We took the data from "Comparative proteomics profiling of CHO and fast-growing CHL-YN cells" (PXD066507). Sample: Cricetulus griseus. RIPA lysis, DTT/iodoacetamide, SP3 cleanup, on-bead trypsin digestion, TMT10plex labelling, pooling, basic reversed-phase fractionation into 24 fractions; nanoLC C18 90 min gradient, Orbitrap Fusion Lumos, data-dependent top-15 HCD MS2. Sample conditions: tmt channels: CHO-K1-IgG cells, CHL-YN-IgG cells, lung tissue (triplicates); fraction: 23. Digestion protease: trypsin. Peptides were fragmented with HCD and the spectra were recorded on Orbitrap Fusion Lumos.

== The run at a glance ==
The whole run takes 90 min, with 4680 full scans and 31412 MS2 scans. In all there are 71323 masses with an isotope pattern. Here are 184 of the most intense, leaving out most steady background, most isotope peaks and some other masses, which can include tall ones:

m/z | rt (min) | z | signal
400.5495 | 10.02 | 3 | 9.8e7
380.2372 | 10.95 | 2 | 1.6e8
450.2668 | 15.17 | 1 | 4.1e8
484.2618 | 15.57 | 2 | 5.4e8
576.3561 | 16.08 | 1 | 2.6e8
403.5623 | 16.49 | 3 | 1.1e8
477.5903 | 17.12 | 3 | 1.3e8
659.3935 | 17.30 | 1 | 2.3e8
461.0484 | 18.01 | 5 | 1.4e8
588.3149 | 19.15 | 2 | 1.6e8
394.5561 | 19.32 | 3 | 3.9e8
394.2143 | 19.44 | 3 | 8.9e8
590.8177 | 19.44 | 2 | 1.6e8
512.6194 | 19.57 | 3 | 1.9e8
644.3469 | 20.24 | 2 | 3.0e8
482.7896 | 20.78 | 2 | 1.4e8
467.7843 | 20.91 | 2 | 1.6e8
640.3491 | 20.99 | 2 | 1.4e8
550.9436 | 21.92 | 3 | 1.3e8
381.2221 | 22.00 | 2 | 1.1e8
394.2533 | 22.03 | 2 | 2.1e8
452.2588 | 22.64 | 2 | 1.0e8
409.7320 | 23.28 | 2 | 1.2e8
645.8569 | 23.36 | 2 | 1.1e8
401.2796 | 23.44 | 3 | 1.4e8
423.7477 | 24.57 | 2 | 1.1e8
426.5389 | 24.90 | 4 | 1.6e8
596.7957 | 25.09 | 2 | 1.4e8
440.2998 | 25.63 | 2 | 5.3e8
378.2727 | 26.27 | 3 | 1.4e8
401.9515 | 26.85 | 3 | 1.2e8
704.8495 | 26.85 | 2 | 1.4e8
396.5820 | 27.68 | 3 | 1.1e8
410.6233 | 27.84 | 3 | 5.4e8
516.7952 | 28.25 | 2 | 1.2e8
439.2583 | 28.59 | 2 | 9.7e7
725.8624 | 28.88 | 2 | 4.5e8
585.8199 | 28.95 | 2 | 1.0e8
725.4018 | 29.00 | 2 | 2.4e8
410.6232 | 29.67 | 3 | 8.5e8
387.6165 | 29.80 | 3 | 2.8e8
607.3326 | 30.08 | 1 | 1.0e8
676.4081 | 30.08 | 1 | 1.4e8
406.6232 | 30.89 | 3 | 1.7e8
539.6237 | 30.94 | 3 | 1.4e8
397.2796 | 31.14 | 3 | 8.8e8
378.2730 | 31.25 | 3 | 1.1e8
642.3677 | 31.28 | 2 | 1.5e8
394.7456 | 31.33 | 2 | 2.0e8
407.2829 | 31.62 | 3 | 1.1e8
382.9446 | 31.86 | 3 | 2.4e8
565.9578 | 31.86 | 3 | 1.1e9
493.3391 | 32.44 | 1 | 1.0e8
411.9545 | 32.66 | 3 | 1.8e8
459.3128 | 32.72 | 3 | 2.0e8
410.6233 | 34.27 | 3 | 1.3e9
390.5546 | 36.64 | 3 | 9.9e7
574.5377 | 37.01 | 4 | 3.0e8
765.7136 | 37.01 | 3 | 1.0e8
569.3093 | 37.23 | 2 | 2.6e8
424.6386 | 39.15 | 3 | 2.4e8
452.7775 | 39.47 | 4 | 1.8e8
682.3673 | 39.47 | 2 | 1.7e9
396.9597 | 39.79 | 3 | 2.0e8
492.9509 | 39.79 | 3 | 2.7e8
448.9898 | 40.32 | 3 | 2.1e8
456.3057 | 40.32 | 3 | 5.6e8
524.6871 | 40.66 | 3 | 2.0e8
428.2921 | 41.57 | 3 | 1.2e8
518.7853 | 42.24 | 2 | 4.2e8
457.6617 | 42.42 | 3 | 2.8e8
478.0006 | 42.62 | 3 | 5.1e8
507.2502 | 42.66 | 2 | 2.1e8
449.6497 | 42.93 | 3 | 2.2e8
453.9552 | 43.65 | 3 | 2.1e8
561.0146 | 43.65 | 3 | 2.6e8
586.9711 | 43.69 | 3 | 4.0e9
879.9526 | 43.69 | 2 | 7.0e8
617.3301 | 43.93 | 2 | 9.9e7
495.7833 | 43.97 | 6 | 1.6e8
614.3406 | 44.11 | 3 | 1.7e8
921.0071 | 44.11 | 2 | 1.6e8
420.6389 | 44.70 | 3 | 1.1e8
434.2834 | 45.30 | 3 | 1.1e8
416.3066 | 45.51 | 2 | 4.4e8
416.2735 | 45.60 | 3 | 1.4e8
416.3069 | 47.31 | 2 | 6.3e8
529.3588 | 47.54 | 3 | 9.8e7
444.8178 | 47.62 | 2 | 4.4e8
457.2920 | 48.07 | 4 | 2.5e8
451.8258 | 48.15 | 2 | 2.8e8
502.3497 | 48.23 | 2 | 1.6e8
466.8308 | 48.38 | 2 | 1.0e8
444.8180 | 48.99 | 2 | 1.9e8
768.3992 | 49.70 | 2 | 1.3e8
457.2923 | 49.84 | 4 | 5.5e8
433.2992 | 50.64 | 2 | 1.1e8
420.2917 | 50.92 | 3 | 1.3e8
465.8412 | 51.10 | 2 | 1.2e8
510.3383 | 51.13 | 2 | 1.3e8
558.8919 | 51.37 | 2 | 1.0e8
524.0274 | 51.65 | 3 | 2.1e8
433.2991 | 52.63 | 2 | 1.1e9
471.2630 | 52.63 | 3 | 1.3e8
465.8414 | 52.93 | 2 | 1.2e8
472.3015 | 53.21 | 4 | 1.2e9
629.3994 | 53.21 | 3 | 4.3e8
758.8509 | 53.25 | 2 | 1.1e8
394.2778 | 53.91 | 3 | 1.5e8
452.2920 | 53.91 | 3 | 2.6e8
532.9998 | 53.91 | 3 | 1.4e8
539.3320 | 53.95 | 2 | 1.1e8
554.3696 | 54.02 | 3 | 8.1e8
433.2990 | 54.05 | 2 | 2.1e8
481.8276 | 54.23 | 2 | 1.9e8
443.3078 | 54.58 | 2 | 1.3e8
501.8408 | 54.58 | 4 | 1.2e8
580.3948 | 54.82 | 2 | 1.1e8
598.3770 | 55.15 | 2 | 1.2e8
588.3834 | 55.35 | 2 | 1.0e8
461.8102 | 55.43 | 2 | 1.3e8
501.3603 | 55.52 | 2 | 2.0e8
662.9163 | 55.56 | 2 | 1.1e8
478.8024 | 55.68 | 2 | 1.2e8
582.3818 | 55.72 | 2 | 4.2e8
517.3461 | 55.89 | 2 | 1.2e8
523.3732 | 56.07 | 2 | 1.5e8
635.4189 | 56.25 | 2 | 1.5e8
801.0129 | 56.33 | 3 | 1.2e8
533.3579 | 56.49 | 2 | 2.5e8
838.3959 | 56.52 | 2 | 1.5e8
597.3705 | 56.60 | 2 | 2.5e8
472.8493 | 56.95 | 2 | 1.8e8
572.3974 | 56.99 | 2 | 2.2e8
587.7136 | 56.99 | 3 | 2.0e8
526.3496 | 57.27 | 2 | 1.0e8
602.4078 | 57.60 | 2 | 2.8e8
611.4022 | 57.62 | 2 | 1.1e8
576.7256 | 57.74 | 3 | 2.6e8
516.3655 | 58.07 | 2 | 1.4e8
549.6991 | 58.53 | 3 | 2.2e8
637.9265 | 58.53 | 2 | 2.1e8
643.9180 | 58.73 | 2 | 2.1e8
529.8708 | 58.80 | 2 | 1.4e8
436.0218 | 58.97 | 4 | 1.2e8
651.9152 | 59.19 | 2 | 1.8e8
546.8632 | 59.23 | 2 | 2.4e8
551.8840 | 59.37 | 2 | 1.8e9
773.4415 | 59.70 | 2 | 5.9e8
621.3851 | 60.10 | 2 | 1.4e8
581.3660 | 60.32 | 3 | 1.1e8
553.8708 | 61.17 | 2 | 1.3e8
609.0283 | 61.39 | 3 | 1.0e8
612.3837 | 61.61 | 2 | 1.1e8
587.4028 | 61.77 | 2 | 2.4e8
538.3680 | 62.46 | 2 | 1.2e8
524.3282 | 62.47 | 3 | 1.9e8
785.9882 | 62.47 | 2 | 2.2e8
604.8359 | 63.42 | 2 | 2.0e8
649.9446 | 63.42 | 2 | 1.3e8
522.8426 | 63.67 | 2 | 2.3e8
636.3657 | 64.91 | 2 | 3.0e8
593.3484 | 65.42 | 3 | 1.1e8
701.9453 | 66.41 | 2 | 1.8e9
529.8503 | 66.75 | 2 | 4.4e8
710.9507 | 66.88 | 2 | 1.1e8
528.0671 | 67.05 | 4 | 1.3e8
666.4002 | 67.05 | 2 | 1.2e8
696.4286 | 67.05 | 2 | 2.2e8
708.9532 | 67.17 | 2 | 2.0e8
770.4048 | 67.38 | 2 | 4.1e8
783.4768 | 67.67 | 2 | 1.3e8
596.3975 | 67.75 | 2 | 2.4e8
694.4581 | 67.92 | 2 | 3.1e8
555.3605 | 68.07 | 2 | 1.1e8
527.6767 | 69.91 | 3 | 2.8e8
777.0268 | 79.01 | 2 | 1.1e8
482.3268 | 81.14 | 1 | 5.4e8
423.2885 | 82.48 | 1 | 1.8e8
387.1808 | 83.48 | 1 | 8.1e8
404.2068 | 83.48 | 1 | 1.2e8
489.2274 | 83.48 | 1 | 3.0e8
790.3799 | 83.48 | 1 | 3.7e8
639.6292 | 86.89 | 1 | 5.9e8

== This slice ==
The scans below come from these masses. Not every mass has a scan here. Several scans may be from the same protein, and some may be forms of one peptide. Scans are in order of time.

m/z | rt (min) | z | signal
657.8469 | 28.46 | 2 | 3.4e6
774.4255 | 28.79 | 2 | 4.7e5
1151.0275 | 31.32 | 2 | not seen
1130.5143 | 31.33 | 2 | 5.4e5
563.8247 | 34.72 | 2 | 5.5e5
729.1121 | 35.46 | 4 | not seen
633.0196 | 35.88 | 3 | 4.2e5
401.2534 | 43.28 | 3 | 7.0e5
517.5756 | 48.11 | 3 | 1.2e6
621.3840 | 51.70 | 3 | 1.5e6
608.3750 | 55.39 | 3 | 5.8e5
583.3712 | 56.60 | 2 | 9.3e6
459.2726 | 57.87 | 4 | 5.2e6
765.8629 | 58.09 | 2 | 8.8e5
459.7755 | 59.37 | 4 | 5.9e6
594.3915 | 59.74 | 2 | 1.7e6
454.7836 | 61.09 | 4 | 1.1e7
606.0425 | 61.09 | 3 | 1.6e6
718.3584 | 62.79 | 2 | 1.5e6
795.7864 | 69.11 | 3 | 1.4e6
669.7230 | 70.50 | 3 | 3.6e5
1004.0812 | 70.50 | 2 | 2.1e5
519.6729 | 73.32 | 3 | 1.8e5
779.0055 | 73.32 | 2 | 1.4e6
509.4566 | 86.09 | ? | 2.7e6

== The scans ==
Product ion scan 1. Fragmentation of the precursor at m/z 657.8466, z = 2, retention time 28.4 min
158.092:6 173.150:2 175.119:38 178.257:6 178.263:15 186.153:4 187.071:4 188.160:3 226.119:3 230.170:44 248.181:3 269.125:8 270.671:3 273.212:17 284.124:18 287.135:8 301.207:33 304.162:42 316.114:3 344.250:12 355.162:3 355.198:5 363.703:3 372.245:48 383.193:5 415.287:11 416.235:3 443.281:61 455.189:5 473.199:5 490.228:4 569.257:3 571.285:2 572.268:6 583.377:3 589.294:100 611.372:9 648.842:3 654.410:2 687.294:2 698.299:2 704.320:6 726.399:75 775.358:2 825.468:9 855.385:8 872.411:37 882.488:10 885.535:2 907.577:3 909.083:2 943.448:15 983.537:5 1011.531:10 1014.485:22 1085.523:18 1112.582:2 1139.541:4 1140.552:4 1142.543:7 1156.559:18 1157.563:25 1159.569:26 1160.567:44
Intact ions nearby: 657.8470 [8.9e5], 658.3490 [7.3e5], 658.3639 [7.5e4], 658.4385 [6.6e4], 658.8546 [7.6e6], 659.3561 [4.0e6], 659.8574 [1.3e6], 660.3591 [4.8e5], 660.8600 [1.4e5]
Fragment annotation: 175.119 y1 | 304.162 y2 | 490.228 y4 | 589.294 y5 | 704.320 y6 | 775.358 y7 | 872.411 y8 | 943.448 y9 | 1014.485 y10 | 301.207 b1 | 372.245 b2 | 443.281 b3 | 611.372 b5 | 726.399 b6 | 825.468 b7 | 882.488 b8 | 1011.531 b9 | 158.092 y1-NH3 | 287.135 y2-NH3 | 473.199 y4-NH3 | 571.285 y5-H2O | 572.268 y5-NH3 | 687.294 y6-NH3 | 855.385 y8-NH3 | 273.212 a1 | 344.250 a2 | 415.287 a3 | 583.377 a5 | 983.537 a9 | 648.842 prec-H2O^2+ | 187.071 internal AD | 284.124 internal PAD | 316.114 internal GEE | 355.162 internal APAD | 383.193 internal PADV | 569.257 internal PADVGE | 230.170 tag ion
Peptide matches:
1. [+229.1629]-AAAPADVGEER (0.99)
From: RNA methyltransferase (Mepce, A0A3L7HLY4)

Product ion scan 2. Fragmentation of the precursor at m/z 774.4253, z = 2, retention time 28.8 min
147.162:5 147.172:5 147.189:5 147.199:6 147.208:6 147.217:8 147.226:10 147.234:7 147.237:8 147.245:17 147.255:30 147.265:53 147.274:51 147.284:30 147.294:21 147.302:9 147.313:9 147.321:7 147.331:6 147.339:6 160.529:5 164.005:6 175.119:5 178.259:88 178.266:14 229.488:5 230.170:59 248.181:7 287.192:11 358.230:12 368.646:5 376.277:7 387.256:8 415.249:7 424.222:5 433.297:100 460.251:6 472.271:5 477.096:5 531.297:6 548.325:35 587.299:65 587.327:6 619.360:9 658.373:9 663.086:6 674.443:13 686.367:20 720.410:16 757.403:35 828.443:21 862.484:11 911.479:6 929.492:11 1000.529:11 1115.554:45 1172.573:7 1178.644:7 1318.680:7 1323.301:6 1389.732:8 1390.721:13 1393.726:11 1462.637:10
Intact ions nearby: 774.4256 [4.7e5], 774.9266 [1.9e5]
Fragment annotation: 376.277 y1 | 433.297 y2 | 548.325 y3 | 619.360 y4 | 720.410 y5 | 862.484 y7 | 287.192 b1 | 415.249 b2 | 472.271 b3 | 587.299 b4 | 686.367 b5 | 757.403 b6 | 828.443 b7 | 929.492 b8 | 1000.529 b9 | 1115.554 b10 | 1172.573 b11 | 531.297 y3-NH3 | 911.479 b8-H2O | 387.256 a2 | 658.373 a5 | 230.170 tag ion
Peptide matches:
1. [+229.1629]-GQGDVAATAN[+0.9840]GK[+229.1629] (0.99)
From: C-Jun-amino-terminal kinase-interacting protein 3 (Mapk8ip3, A0A9J7GFG6)

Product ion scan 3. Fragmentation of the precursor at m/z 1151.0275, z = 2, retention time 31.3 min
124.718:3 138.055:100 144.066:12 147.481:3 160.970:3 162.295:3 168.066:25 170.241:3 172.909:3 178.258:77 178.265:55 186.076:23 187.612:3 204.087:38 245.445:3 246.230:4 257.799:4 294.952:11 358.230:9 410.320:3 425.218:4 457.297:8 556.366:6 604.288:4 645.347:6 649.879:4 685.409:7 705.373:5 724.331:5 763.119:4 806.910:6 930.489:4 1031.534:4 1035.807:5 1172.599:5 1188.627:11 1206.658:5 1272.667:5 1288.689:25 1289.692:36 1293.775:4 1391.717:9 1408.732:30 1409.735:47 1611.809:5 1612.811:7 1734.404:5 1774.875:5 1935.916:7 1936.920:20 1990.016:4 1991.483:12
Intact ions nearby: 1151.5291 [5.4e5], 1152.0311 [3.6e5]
Fragment annotation: 358.230 b1 | 457.297 b2 | 556.366 b3 | 685.409 b4 | 930.489 b6 | 1031.534 b7 | 138.055 HexNAc fragment | 144.066 HexNAc fragment | 168.066 HexNAc-2H2O | 186.076 HexNAc-H2O | 204.087 HexNAc | 1408.732 Y1 | 1611.809 Y2 | 1935.916 Y4 | 1409.735 Y1 iso1 | 1612.811 Y2 iso1
Peptide matches:
1. [+229.1629]-QVVEN[+1095.3966]MTR (0.90)
From: Lysosomal alpha-glucosidase (A0A8C2QK49)

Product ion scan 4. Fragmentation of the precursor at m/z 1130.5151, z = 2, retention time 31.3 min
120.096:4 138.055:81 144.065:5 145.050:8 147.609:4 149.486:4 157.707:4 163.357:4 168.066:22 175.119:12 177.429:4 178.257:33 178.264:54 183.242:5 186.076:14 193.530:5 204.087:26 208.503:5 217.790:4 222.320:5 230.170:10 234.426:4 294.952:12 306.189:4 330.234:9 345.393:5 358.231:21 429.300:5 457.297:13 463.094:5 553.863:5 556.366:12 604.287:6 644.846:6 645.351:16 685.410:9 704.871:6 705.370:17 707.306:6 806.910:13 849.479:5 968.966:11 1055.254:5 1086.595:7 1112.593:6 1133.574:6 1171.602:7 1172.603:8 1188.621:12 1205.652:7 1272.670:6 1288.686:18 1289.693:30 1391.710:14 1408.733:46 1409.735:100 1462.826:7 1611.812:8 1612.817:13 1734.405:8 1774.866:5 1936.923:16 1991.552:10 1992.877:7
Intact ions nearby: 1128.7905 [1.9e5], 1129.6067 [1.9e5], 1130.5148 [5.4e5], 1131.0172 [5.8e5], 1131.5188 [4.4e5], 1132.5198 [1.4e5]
Fragment annotation: 175.119 y1 | 358.231 b1 | 457.297 b2 | 556.366 b3 | 685.410 b4 | 330.234 a1 | 429.300 a2 | 138.055 HexNAc fragment | 144.065 HexNAc fragment | 168.066 HexNAc-2H2O | 186.076 HexNAc-H2O | 204.087 HexNAc | 704.871 Y1^2+ | 1205.652 Y0 | 1408.733 Y1 | 1611.812 Y2 | 230.170 tag ion | 1612.817 Y2 iso1
Peptide matches:
1. [+229.1629]-QVVEN[+1054.3700]MTR (0.90)
From: Lysosomal alpha-glucosidase (A0A8C2QK49)

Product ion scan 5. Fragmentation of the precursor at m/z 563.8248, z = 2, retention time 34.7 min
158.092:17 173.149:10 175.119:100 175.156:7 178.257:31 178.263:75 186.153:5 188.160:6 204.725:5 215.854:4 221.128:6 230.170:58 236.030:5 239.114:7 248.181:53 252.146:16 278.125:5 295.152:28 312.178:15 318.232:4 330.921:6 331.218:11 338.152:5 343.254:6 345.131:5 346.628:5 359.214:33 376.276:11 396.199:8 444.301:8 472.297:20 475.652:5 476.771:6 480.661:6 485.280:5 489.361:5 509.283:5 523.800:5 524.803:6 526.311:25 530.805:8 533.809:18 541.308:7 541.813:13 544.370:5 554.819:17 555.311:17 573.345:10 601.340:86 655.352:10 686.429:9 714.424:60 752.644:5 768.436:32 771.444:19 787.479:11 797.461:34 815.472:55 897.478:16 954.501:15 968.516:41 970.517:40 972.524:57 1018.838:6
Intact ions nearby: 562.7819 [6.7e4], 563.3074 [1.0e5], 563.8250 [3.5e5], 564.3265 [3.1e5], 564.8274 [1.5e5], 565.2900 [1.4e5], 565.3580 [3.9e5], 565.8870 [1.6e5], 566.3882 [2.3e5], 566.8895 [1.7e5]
Fragment annotation: 175.119 y1 | 312.178 y2 | 526.311 y4 | 655.352 y5 | 768.436 y6 | 359.214 b1 | 472.297 b2 | 601.340 b3 | 714.424 b4 | 815.472 b5 | 476.771 b6^2+ | 158.092 y1-NH3 | 295.152 y2-NH3 | 396.199 y3-NH3 | 509.283 y4-NH3 | 797.461 b5-H2O | 331.218 a1 | 444.301 a2 | 573.345 a3 | 686.429 a4 | 787.479 a5 | 554.819 prec-H2O^2+ | 555.311 prec-NH3^2+ | 239.114 internal TH | 230.170 tag ion
Peptide matches:
1. [+229.1629]-EIELTHR (0.99)
From: U4/U6 small nuclear ribonucleoprotein Prp3 (Prpf3, G3H2W0)

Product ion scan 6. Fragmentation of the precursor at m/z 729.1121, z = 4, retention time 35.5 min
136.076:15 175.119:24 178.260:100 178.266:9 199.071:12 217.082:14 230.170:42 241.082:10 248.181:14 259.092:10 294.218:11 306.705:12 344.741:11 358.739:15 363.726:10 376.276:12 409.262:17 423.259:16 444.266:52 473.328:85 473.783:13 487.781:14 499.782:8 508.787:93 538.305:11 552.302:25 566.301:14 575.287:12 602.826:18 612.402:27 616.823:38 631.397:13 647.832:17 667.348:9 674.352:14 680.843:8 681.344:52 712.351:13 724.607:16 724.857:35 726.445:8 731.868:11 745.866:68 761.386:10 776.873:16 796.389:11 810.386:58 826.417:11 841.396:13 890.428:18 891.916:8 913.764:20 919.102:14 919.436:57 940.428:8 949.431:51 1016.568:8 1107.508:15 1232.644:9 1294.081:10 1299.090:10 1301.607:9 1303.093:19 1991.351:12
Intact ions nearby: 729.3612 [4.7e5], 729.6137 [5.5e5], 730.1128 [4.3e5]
Fragment annotation: 175.119 y1 | 444.266 y6^2+ | 1016.568 y7 | 508.787 y7^2+ | 566.301 y8^2+ | 647.832 y9^2+ | 712.351 y10^2+ | 776.873 y11^2+ | 841.396 y12^2+ | 294.218 b1^2+ | 358.739 b2^2+ | 423.259 b3^2+ | 487.781 b4^2+ | 552.302 b5^2+ | 1232.644 b6 | 616.823 b6^2+ | 681.344 b7^2+ | 745.866 b8^2+ | 810.386 b9^2+ | 891.916 b10^2+ | 949.431 b11^2+ | 612.402 y3-NH3 | 306.705 y3-NH3^2+ | 726.445 y4-NH3 | 363.726 y4-NH3^2+ | 499.782 y7-H2O^2+ | 940.428 b11-H2O^2+ | 724.607 prec-H2O^4+ | 724.857 prec-NH3^4+ | 241.082 internal EE-H2O | 259.092 internal EE | 136.076 imm(Y) | 230.170 tag ion
Peptide matches:
1. [+229.1629]-K[+229.1629]EEEEEEEEYDEGSNPK[+229.1629]R (0.99)
From: Malectin (Mlec, A0A3L7HMJ9)

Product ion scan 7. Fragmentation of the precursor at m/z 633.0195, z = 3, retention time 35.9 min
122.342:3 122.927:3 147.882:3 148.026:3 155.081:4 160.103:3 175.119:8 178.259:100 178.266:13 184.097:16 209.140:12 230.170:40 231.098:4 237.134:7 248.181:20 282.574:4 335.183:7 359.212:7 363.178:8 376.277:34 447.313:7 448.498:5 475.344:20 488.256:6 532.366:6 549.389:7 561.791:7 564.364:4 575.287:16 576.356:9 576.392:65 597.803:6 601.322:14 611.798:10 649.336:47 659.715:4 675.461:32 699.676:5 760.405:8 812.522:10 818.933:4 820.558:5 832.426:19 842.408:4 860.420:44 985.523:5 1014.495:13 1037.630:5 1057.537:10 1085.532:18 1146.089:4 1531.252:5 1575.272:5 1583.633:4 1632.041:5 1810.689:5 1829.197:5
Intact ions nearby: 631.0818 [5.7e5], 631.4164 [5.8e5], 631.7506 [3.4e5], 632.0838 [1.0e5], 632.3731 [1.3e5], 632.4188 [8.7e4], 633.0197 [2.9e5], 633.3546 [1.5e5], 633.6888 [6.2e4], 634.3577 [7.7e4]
Fragment annotation: 376.277 y1 | 475.344 y2 | 576.392 y3 | 675.461 y4 | 812.522 y5 | 1037.630 y8 | 359.212 b1 | 488.256 b2 | 575.287 b3 | 860.420 b5 | 1014.495 b7 | 1085.532 b8 | 611.798 b9^2+ | 842.408 b5-H2O | 832.426 a5 | 1057.537 a8 | 363.178 internal PGAH | 230.170 tag ion
Peptide matches:
1. [+229.1629]-EESGK[+100.0160]PGAHVTVK[+229.1629] (0.90)
From: Heterogeneous nuclear ribonucleoproteins A2/B1 (Hnrnpa2b1, A0A8C2MXI6)

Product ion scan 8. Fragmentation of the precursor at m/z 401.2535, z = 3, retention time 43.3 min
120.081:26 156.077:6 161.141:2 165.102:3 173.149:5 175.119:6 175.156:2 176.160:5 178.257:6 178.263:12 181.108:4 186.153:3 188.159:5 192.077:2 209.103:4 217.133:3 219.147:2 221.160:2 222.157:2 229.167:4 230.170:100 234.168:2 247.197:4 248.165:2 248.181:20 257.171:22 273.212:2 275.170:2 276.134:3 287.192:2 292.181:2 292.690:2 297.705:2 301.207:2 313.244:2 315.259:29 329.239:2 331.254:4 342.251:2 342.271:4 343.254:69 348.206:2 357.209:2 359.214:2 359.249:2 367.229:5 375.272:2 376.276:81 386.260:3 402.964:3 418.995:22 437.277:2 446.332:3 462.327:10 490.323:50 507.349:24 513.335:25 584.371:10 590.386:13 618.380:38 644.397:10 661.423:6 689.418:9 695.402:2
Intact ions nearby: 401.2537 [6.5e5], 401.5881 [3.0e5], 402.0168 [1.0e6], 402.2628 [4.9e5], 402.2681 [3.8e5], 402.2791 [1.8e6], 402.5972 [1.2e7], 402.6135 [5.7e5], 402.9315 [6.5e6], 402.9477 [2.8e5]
Fragment annotation: none made
Peptide matches: unknown

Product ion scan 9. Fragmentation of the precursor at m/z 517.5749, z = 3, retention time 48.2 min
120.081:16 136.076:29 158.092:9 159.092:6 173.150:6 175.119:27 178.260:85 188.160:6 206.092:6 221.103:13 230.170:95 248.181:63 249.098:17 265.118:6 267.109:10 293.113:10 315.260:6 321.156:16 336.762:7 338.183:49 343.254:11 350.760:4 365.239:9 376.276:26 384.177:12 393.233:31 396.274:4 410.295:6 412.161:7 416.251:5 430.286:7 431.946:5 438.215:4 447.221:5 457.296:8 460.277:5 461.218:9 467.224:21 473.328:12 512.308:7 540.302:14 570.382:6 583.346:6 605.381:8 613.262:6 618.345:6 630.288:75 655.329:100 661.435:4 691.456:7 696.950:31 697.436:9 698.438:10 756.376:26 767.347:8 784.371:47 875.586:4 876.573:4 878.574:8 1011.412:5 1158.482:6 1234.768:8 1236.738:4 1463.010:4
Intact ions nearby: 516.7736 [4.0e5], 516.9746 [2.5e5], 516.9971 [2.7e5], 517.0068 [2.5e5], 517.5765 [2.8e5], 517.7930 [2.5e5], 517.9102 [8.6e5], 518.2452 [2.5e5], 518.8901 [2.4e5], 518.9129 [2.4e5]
Fragment annotation: 175.119 y1 | 338.183 y2 | 467.224 y3 | 630.288 y4 | 767.347 y5 | 384.177 y5^2+ | 1011.412 y7 | 1158.482 y8 | 393.233 b1 | 540.302 b2 | 655.329 b3 | 784.371 b4 | 461.218 b5^2+ | 158.092 y1-NH3 | 321.156 y2-NH3 | 613.262 y4-NH3 | 365.239 a1 | 512.308 a2 | 756.376 a4 | 249.098 internal EH-H2O | 265.118 internal YE-CO | 267.109 internal EH | 293.113 internal YE | 120.081 imm(F) | 136.076 imm(Y) | 230.170 tag ion
Peptide matches:
1. [+229.1629]-YFDEHYEYR (0.99)
From: Cyclin-dependent kinases regulatory subunit (LOC100771339, A0A061II57)

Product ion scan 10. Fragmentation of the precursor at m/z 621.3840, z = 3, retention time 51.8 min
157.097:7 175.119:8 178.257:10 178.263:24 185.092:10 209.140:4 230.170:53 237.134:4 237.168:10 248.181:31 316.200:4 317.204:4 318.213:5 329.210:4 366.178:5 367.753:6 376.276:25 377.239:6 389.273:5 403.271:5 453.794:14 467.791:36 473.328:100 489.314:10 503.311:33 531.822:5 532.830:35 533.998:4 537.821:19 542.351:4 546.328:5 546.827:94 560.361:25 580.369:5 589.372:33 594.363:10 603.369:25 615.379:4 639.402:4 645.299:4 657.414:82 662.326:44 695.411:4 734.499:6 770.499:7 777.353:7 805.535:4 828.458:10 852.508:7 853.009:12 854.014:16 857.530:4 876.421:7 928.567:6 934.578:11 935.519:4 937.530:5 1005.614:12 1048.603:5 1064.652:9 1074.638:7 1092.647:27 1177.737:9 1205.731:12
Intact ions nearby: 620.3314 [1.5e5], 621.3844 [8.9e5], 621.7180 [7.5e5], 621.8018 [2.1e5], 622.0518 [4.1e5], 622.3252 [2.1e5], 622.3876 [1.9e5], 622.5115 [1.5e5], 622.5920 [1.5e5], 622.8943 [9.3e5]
Fragment annotation: 376.276 y1 | 473.328 y2 | 237.168 y2^2+ | 560.361 y3 | 657.414 y4 | 329.210 y4^2+ | 770.499 y5 | 857.530 y6 | 928.567 y7 | 377.239 b1 | 734.499 b2 | 367.753 b2^2+ | 805.535 b3 | 403.271 b3^2+ | 934.578 b4 | 467.791 b4^2+ | 1005.614 b5 | 503.311 b5^2+ | 1092.647 b6 | 546.827 b6^2+ | 1205.731 b7 | 603.369 b7^2+ | 695.411 b9^2+ | 542.351 y3-H2O | 639.402 y4-H2O | 1074.638 b6-H2O | 537.821 b6-H2O^2+ | 594.363 b7-H2O^2+ | 1064.652 a6 | 1177.737 a7 | 615.379 prec-H2O^3+ | 157.097 internal PS-CO | 185.092 internal PS | 230.170 tag ion
Peptide matches:
1. [+229.1629]-FK[+229.1629]AEASLPSPK[+229.1629] (0.99)
From: Neuroblast differentiation-associated protein AHNAK isoform X20 (Ahnak, A0A9J7GVT0)

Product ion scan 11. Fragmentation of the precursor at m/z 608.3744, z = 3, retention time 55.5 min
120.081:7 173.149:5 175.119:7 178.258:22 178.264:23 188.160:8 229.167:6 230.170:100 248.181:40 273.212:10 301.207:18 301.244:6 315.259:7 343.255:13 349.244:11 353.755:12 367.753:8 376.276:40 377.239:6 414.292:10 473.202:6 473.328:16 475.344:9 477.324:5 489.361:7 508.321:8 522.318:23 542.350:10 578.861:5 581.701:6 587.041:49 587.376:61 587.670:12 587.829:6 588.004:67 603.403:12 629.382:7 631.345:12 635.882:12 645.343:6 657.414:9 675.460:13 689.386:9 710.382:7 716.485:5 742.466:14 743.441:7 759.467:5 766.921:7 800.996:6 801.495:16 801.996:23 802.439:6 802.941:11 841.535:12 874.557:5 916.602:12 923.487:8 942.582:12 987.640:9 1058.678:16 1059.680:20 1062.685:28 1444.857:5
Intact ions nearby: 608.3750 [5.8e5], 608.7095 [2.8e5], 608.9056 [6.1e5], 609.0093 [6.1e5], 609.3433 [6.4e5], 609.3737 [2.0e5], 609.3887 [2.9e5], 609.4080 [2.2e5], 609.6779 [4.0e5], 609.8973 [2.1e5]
Fragment annotation: 376.276 y1 | 489.361 y2 | 603.403 y3 | 716.485 y4 | 942.582 y6 | 377.239 b1 | 367.753 b2^2+ | 349.244 a1 | 587.041 prec-CH4SO^3+ | 120.081 imm(F) | 230.170 tag ion | 587.376 prec-CH4SO^3+ iso1
Peptide matches:
1. [+229.1629]-FK[+229.1629]M[+15.9949]PEINIK[+229.1629] (0.90)
From: Neuroblast differentiation-associated protein AHNAK isoform X20 (Ahnak, A0A9J7GVT0)

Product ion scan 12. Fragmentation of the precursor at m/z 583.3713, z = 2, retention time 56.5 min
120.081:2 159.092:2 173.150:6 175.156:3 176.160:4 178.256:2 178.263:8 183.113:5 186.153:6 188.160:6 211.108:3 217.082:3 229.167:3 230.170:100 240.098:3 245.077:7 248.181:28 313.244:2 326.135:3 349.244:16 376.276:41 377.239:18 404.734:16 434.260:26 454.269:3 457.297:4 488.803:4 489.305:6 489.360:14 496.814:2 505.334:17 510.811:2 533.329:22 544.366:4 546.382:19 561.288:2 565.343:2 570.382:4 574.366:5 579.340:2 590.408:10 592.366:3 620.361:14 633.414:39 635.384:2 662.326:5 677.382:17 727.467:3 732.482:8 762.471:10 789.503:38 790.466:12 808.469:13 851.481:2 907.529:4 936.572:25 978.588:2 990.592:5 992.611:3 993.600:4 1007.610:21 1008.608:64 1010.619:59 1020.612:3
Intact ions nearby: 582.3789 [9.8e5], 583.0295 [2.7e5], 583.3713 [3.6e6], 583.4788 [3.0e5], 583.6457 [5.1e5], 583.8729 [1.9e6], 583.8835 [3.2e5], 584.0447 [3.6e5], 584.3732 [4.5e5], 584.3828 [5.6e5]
Fragment annotation: 376.276 y1 | 489.360 y2 | 546.382 y3 | 633.414 y4 | 732.482 y5 | 789.503 y6 | 377.239 b1 | 434.260 b2 | 533.329 b3 | 620.361 b4 | 677.382 b5 | 790.466 b6 | 349.244 a1 | 505.334 a3 | 592.366 a4 | 762.471 a6 | 574.366 prec-H2O^2+ | 120.081 imm(F) | 230.170 tag ion
Peptide matches:
1. [+229.1629]-FGVSGLK[+229.1629] (0.99)
From: Neuroblast differentiation-associated protein AHNAK isoform X20 (Ahnak, A0A9J7GVT0)

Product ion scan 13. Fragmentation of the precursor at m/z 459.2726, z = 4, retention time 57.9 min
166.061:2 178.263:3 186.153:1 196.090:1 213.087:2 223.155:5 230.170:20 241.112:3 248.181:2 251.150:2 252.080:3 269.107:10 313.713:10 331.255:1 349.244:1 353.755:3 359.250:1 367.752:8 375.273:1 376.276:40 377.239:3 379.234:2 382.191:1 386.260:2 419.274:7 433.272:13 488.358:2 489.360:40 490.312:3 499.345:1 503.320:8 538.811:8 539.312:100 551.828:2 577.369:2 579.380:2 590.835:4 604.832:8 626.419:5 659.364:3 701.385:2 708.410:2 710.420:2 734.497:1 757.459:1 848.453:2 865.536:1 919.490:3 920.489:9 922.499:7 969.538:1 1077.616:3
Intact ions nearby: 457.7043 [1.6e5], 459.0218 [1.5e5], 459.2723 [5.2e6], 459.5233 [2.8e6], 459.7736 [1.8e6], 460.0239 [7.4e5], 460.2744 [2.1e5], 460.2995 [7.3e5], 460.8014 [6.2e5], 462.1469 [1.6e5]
Fragment annotation: 376.276 y1 | 489.360 y2 | 626.419 y3 | 313.713 y3^2+ | 757.459 y4 | 379.234 y4^2+ | 969.538 y6 | 377.239 b1 | 734.497 b2 | 367.752 b2^2+ | 865.536 b3 | 433.272 b3^2+ | 1077.616 b5 | 539.312 b5^2+ | 604.832 b6^2+ | 359.250 y1-NH3 | 349.244 a1 | 213.087 internal PD | 223.155 internal HI-CO | 241.112 internal MH-CO | 251.150 internal HI | 269.107 internal MH | 382.191 internal MHI | 701.385 internal K[+229.1629]MPD | 230.170 tag ion
Peptide matches:
1. [+229.1629]-FK[+229.1629]MPDMHIK[+229.1629] (0.99)
From: Neuroblast differentiation-associated protein AHNAK isoform X20 (Ahnak, A0A9J7GVT0)

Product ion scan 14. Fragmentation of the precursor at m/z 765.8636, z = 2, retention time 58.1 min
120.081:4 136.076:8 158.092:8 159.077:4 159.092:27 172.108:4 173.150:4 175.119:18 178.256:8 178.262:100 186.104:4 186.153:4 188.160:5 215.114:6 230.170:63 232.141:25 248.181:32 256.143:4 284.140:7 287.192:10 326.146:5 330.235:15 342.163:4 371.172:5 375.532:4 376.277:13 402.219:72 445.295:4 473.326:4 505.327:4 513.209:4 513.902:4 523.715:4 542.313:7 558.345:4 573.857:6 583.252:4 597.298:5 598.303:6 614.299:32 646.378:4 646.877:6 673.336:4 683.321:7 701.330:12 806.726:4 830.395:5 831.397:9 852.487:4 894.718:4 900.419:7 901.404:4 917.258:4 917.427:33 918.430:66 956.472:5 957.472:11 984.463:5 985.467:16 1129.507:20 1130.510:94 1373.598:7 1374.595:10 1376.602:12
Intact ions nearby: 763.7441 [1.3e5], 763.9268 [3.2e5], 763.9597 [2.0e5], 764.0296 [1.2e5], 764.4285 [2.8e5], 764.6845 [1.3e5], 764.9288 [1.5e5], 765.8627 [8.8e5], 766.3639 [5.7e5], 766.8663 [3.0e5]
Fragment annotation: 175.119 y1 | 232.141 y2 | 830.395 y6 | 917.427 y7 | 1129.507 y9 | 287.192 b1 | 402.219 b2 | 614.299 b4 | 701.330 b5 | 984.463 b7 | 158.092 y1-NH3 | 215.114 y2-NH3 | 683.321 b5-H2O | 673.336 a5 | 956.472 a7 | 371.172 internal SPW | 583.252 internal PDSPW | 159.092 imm(W) | 230.170 tag ion
Peptide matches:
1. [+229.1629]-GDPDSPWWEGR (0.99)
From: Vav 2 oncogene (A0A8C2MG53)

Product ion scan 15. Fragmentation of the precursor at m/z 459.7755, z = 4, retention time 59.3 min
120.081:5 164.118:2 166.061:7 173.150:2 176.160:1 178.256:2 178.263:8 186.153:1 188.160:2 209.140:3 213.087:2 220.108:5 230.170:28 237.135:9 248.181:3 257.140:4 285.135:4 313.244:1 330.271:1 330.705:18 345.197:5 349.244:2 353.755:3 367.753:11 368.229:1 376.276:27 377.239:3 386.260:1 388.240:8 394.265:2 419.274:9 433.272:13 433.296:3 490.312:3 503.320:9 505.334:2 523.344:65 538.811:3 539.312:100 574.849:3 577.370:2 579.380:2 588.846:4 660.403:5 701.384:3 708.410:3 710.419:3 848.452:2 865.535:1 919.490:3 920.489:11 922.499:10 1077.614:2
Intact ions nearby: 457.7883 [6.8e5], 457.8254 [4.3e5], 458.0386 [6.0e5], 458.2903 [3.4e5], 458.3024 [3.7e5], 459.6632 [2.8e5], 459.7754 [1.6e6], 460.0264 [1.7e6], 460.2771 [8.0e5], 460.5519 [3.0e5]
Fragment annotation: 376.276 y1 | 523.344 y2 | 660.403 y3 | 330.705 y3^2+ | 377.239 b1 | 367.753 b2^2+ | 865.535 b3 | 433.272 b3^2+ | 1077.614 b5 | 539.312 b5^2+ | 588.846 b6^2+ | 505.334 y2-H2O | 349.244 a1 | 209.140 internal VH-CO | 213.087 internal PD | 237.135 internal VH | 257.140 internal HF-CO | 285.135 internal HF | 701.384 internal K[+229.1629]MPD | 120.081 imm(F) | 230.170 tag ion
Peptide matches:
1. [+229.1629]-FK[+229.1629]MPDVHFK[+229.1629] (0.99)
From: Neuroblast differentiation-associated protein AHNAK isoform X20 (Ahnak, A0A9J7GVT0)

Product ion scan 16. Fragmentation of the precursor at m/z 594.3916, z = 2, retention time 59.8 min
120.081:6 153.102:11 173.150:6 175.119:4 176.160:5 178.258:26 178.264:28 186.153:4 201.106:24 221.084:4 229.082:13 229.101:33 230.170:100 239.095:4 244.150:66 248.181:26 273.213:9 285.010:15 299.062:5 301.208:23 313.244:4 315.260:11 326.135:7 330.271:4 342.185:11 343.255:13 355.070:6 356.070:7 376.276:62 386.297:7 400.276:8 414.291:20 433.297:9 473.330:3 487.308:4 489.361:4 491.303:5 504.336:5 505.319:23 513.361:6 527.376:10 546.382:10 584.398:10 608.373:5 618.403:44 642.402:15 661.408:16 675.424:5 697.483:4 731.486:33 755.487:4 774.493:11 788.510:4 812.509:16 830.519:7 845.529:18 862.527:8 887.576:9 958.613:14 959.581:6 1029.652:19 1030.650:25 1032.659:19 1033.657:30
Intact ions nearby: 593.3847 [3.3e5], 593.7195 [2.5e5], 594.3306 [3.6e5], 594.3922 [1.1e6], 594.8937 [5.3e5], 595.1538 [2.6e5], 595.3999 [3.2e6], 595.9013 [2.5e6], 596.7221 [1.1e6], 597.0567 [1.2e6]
Fragment annotation: none made
Peptide matches: no reliable match

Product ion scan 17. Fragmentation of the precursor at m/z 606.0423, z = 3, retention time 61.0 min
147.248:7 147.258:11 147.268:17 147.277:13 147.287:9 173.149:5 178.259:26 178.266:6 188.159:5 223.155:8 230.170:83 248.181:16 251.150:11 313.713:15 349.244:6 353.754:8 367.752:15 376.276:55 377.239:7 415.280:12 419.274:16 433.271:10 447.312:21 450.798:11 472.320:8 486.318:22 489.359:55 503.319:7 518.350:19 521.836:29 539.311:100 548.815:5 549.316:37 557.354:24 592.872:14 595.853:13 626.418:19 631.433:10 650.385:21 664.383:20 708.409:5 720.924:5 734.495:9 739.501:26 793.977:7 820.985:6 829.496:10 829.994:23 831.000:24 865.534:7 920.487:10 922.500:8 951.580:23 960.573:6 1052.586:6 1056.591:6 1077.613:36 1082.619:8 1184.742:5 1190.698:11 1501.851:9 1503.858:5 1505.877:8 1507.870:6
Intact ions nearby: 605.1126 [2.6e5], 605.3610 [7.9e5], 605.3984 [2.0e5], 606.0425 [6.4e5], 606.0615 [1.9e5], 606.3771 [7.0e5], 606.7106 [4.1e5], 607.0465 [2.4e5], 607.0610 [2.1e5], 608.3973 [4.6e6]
Fragment annotation: 376.276 y1 | 489.359 y2 | 626.418 y3 | 313.713 y3^2+ | 739.501 y4 | 951.580 y6 | 1082.619 y7 | 377.239 b1 | 734.495 b2 | 367.752 b2^2+ | 865.534 b3 | 433.271 b3^2+ | 1077.613 b5 | 539.311 b5^2+ | 1190.698 b6 | 595.853 b6^2+ | 664.383 b7^2+ | 720.924 b8^2+ | 349.244 a1 | 223.155 internal LH-CO | 251.150 internal LH | 230.170 tag ion
Peptide matches:
1. [+229.1629]-FK[+229.1629]MPDLHLK[+229.1629] (0.99)
From: Neuroblast differentiation-associated protein AHNAK isoform X20 (Ahnak, A0A9J7GVT0)

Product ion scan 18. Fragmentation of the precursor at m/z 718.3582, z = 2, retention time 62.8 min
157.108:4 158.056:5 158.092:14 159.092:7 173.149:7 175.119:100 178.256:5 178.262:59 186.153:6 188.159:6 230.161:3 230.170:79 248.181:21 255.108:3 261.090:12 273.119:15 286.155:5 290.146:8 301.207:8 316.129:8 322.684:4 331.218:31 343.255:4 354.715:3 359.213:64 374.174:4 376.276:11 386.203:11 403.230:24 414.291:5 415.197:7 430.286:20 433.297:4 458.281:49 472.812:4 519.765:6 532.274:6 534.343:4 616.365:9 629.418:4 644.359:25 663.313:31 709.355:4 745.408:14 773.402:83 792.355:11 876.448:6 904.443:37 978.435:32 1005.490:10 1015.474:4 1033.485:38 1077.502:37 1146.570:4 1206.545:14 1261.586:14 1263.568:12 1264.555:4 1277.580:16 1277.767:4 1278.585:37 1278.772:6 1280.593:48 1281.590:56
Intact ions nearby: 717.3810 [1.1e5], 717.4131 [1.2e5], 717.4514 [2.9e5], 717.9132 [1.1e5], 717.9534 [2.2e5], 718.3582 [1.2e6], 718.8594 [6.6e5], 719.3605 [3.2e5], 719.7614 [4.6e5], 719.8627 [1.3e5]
Fragment annotation: 175.119 y1 | 290.146 y2 | 403.230 y3 | 532.274 y4 | 663.313 y5 | 792.355 y6 | 978.435 y7 | 1077.502 y8 | 359.213 b1 | 458.281 b2 | 644.359 b3 | 773.402 b4 | 904.443 b5 | 1033.485 b6 | 1146.570 b7 | 1261.586 b8 | 157.108 y1-H2O | 158.092 y1-NH3 | 273.119 y2-NH3 | 386.203 y3-NH3 | 1015.474 b6-H2O | 331.218 a1 | 430.286 a2 | 616.365 a3 | 745.408 a4 | 876.448 a5 | 1005.490 a6 | 709.355 prec-H2O^2+ | 261.090 internal EM | 286.155 internal VW | 316.129 internal WE | 374.174 internal MEL | 415.197 internal VWE | 159.092 imm(W) | 230.170 tag ion
Peptide matches:
1. [+229.1629]-EVWEMELDR (0.99)
From: RING finger protein 214 (Rnf214, G3IAK3)

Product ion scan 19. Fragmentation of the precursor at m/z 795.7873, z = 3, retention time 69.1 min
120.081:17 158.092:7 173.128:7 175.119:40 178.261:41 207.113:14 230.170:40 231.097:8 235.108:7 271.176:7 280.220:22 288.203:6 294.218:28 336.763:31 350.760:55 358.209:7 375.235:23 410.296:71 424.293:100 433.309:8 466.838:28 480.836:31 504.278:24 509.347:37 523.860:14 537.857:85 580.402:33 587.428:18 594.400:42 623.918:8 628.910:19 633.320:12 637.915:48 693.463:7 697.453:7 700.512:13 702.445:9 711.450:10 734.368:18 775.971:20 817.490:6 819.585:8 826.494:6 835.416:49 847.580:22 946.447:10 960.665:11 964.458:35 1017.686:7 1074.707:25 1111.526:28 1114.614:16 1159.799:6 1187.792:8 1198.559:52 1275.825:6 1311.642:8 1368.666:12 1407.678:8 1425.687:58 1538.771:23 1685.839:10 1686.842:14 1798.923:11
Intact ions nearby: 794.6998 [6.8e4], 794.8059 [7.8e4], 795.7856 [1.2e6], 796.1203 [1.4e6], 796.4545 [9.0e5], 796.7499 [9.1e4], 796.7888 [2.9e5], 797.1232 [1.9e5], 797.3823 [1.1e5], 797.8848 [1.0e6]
Fragment annotation: 175.119 y1 | 288.203 y2 | 375.235 y3 | 504.278 y4 | 633.320 y5 | 734.368 y6 | 835.416 y7 | 964.458 y8 | 1111.526 y9 | 1198.559 y10 | 1311.642 y11 | 1368.666 y12 | 1425.687 y13 | 1538.771 y14 | 1685.839 y15 | 1798.923 y16 | 587.428 b1 | 294.218 b1^2+ | 700.512 b2 | 350.760 b2^2+ | 847.580 b3 | 424.293 b3^2+ | 960.665 b4 | 480.836 b4^2+ | 1017.686 b5 | 509.347 b5^2+ | 1074.707 b6 | 537.857 b6^2+ | 1187.792 b7 | 594.400 b7^2+ | 637.915 b8^2+ | 711.450 b9^2+ | 775.971 b10^2+ | 826.494 b11^2+ | 158.092 y1-NH3 | 271.176 y2-NH3 | 358.209 y3-NH3 | 946.447 y8-H2O | 1407.678 y13-H2O | 628.910 b8-H2O^2+ | 702.445 b9-H2O^2+ | 817.490 b11-H2O^2+ | 819.585 a3 | 1159.799 a7 | 207.113 internal SF-CO | 231.097 internal ET | 235.108 internal SF | 120.081 imm(F) | 230.170 tag ion | 1686.842 y15 iso1
Peptide matches:
1. [+229.1629]-K[+229.1629]LFIGGLSFETTEESLR (0.99)
From: Heterogeneous nuclear ribonucleoproteins A2/B1 (Hnrnpa2b1, A0A8C2MXI6)

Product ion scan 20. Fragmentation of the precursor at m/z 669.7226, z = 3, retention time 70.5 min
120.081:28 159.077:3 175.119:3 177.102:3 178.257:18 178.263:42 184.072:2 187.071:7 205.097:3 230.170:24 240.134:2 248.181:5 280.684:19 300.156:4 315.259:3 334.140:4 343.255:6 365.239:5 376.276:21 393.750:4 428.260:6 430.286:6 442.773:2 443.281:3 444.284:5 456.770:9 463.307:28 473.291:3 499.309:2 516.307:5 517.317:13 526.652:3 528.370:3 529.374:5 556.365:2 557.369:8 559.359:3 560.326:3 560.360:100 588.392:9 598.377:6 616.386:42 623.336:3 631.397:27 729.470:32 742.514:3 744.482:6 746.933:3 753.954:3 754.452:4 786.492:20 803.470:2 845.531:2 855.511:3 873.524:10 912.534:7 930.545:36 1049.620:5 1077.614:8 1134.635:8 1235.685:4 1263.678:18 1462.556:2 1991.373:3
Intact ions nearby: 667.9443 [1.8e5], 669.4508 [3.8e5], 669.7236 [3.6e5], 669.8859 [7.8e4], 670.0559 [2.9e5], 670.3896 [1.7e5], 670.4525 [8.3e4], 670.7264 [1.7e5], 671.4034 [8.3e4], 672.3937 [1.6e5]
Fragment annotation: 376.276 y1 | 463.307 y2 | 560.360 y3 | 280.684 y3^2+ | 631.397 y4 | 744.482 y5 | 343.255 b1 | 430.286 b2 | 517.317 b3 | 616.386 b4 | 729.470 b5 | 786.492 b6 | 873.524 b7 | 930.545 b8 | 1077.614 b9 | 1134.635 b10 | 1263.678 b11 | 428.260 y6-H2O^2+ | 456.770 y7-H2O^2+ | 499.309 b3-H2O | 598.377 b4-H2O | 855.511 b7-H2O | 912.534 b8-H2O | 315.259 a1 | 588.392 a4 | 845.531 a7 | 1049.620 a9 | 1235.685 a11 | 159.077 internal GE-CO | 177.102 internal GF-CO | 187.071 internal GE | 205.097 internal GF | 300.156 internal GEL | 334.140 internal FGE | 120.081 imm(F) | 230.170 tag ion
Peptide matches:
1. [+229.1629]-LSSVLGSGFGELAPSK[+229.1629] (0.99)
From: Ubiquitin-associated protein 2 (Ubap2, A0A8C2MDT5)

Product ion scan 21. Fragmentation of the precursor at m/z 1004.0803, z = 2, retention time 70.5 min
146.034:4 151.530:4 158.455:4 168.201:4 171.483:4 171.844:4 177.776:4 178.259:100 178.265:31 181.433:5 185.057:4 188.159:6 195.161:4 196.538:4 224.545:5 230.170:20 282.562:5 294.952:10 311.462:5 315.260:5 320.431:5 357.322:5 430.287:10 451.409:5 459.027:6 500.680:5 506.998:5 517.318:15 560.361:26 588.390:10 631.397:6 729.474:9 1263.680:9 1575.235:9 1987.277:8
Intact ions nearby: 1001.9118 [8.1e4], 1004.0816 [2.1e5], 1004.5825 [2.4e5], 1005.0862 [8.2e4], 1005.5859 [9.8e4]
Same neutral mass as scan 20, at another charge and at about the same time. Shared peaks include scan 20's b2, b3, b5, b11, y3 and y4.
Fragment annotation: 560.361 y3 | 631.397 y4 | 430.287 b2 | 517.318 b3 | 729.474 b5 | 1263.680 b11 | 315.260 a1 | 230.170 tag ion
Peptide matches:
1. [+229.1629]-LSSVLGSGFGELAPSK[+229.1629] (0.90)
From: Ubiquitin-associated protein 2 (Ubap2, A0A8C2MDT5)

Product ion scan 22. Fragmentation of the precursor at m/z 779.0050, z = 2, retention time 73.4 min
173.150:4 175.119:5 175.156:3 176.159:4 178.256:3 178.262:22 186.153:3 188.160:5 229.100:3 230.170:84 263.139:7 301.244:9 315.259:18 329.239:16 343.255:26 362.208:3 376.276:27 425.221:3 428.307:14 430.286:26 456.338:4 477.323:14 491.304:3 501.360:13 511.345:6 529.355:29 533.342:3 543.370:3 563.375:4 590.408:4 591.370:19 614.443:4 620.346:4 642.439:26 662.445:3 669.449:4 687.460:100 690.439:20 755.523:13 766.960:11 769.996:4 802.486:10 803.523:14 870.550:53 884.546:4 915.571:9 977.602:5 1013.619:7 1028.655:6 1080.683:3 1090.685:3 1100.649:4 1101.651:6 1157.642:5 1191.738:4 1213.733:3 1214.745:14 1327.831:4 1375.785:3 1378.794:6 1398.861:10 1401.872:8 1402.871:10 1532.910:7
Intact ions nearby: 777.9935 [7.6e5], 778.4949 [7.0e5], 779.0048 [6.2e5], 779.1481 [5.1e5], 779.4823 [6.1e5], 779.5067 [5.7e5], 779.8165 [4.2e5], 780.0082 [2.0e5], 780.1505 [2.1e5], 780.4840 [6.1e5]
Fragment annotation: 376.276 y1 | 477.323 y2 | 590.408 y3 | 687.460 y4 | 802.486 y5 | 915.571 y6 | 1028.655 y7 | 1214.745 y9 | 343.255 b1 | 430.286 b2 | 529.355 b3 | 642.439 b4 | 755.523 b5 | 870.550 b6 | 1080.683 b8 | 669.449 y4-H2O | 511.345 b3-H2O | 315.259 a1 | 501.360 a3 | 614.443 a4 | 769.996 prec-H2O^2+ | 230.170 tag ion
Peptide matches:
1. [+229.1629]-LSVILDPLTK[+229.1629] (0.99)
From: NADH-ubiquinone oxidoreductase chain 4 (NADH4, Q27PP6)
Likely interfering peptide: [+229.1629]-VVYVLPMLTIK[+229.1629]EDK[+229.1629], 3+, precursor 779.15. Ions: 428.307 b2 | 491.304 y2 | 591.370 b3 | 620.346 y3 | 690.439 b4 | 803.523 b5 | 977.602 y4 | 1090.685 y5 | 1191.738 y6 | 1532.910 y9

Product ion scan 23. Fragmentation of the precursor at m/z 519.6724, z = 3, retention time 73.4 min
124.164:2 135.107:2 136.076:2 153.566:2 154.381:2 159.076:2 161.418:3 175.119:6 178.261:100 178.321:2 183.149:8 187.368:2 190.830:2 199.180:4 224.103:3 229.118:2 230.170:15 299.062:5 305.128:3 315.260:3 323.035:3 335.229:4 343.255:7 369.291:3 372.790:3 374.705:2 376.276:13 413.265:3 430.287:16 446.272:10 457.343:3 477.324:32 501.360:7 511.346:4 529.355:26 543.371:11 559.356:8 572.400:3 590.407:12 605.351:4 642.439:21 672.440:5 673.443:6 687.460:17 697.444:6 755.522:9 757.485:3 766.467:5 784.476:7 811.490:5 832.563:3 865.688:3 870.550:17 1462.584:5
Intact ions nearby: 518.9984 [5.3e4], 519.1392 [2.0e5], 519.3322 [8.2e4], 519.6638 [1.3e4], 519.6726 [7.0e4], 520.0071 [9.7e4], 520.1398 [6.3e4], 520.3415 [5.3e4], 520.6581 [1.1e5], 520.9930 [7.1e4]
The same neutral mass as scan 22, at another charge and at about the same time. Recurring here: that scan's b3, b4, b5, b6, y1, y2, y3 and y4.
Fragment annotation: 376.276 y1 | 477.324 y2 | 590.407 y3 | 687.460 y4 | 343.255 b1 | 430.287 b2 | 529.355 b3 | 642.439 b4 | 755.522 b5 | 870.550 b6 | 572.400 y3-H2O | 335.229 y4-H2O^2+ | 784.476 y5-H2O | 511.346 b3-H2O | 315.260 a1 | 501.360 a3 | 229.118 internal LD | 230.170 tag ion
Peptide matches:
1. [+229.1629]-LSVILDPLTK[+229.1629] (0.99)
From: NADH-ubiquinone oxidoreductase chain 4 (NADH4, Q27PP6)

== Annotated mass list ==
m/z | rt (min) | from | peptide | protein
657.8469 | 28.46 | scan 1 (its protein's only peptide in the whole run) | [+229.1629]-AAAPADVGEER | Mepce (rests on one peptide)
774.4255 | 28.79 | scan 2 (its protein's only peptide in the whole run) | [+229.1629]-GQGDVAATAN[+0.9840]GK[+229.1629] | Mapk8ip3 (rests on one peptide)
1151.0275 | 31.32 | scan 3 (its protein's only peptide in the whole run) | [+229.1629]-QVVEN[+1095.3966]MTR | Lysosomal alpha-glucosidase (A0A8C2QK49) (rests on one peptide)
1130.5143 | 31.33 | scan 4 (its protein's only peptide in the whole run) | [+229.1629]-QVVEN[+1054.3700]MTR | Lysosomal alpha-glucosidase (A0A8C2QK49) (rests on one peptide)
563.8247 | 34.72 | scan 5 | [+229.1629]-EIELTHR | Prpf3
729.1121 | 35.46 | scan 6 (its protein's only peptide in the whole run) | [+229.1629]-K[+229.1629]EEEEEEEEYDEGSNPK[+229.1629]R | Mlec (rests on one peptide)
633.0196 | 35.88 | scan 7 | [+229.1629]-EESGK[+100.0160]PGAHVTVK[+229.1629] | Hnrnpa2b1
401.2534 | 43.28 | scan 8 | unassigned | -
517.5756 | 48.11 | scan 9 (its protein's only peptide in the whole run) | [+229.1629]-YFDEHYEYR | Cyclin-dependent kinases regulatory subunit (A0A061II57) (rests on one peptide)
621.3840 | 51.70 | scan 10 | [+229.1629]-FK[+229.1629]AEASLPSPK[+229.1629] | Ahnak
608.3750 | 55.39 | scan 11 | [+229.1629]-FK[+229.1629]M[+15.9949]PEINIK[+229.1629] | Ahnak
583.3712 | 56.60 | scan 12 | [+229.1629]-FGVSGLK[+229.1629] | Ahnak
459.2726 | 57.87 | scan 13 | [+229.1629]-FK[+229.1629]MPDMHIK[+229.1629] | Ahnak
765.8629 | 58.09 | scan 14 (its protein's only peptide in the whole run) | [+229.1629]-GDPDSPWWEGR | Vav 2 oncogene (A0A8C2MG53) (rests on one peptide)
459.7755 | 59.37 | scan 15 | [+229.1629]-FK[+229.1629]MPDVHFK[+229.1629] | Ahnak
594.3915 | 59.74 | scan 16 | unassigned | -
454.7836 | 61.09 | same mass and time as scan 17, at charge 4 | [+229.1629]-FK[+229.1629]MPDLHLK[+229.1629] | Ahnak
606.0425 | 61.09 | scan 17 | [+229.1629]-FK[+229.1629]MPDLHLK[+229.1629] | Ahnak
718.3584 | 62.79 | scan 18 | [+229.1629]-EVWEMELDR | Rnf214
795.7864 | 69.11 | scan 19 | [+229.1629]-K[+229.1629]LFIGGLSFETTEESLR | Hnrnpa2b1
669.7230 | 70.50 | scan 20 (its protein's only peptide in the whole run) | [+229.1629]-LSSVLGSGFGELAPSK[+229.1629] | Ubap2 (rests on one peptide)
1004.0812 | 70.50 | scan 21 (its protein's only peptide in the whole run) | [+229.1629]-LSSVLGSGFGELAPSK[+229.1629] | Ubap2 (rests on one peptide)
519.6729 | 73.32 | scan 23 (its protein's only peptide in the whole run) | [+229.1629]-LSVILDPLTK[+229.1629] | NADH4 (rests on one peptide)
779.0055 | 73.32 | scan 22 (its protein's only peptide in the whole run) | [+229.1629]-LSVILDPLTK[+229.1629] | NADH4 (rests on one peptide)
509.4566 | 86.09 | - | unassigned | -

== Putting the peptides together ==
- Scans 7 and 19: 2 peptides of Heterogeneous nuclear ribonucleoproteins A2/B1 (Hnrnpa2b1, A0A8C2MXI6). These scans cover residues 22-38 and 100-112 of its 353 residues.
- Scans 10, 11, 12, 13, 15 and 17: 6 peptides of Neuroblast differentiation-associated protein AHNAK isoform X20 (Ahnak, A0A9J7GVT0). These scans cover residues 3297-3303, 3926-3934, 4128-4136, 4188-4196, 4516-4524 and 4782-4792 of its 5551 residues.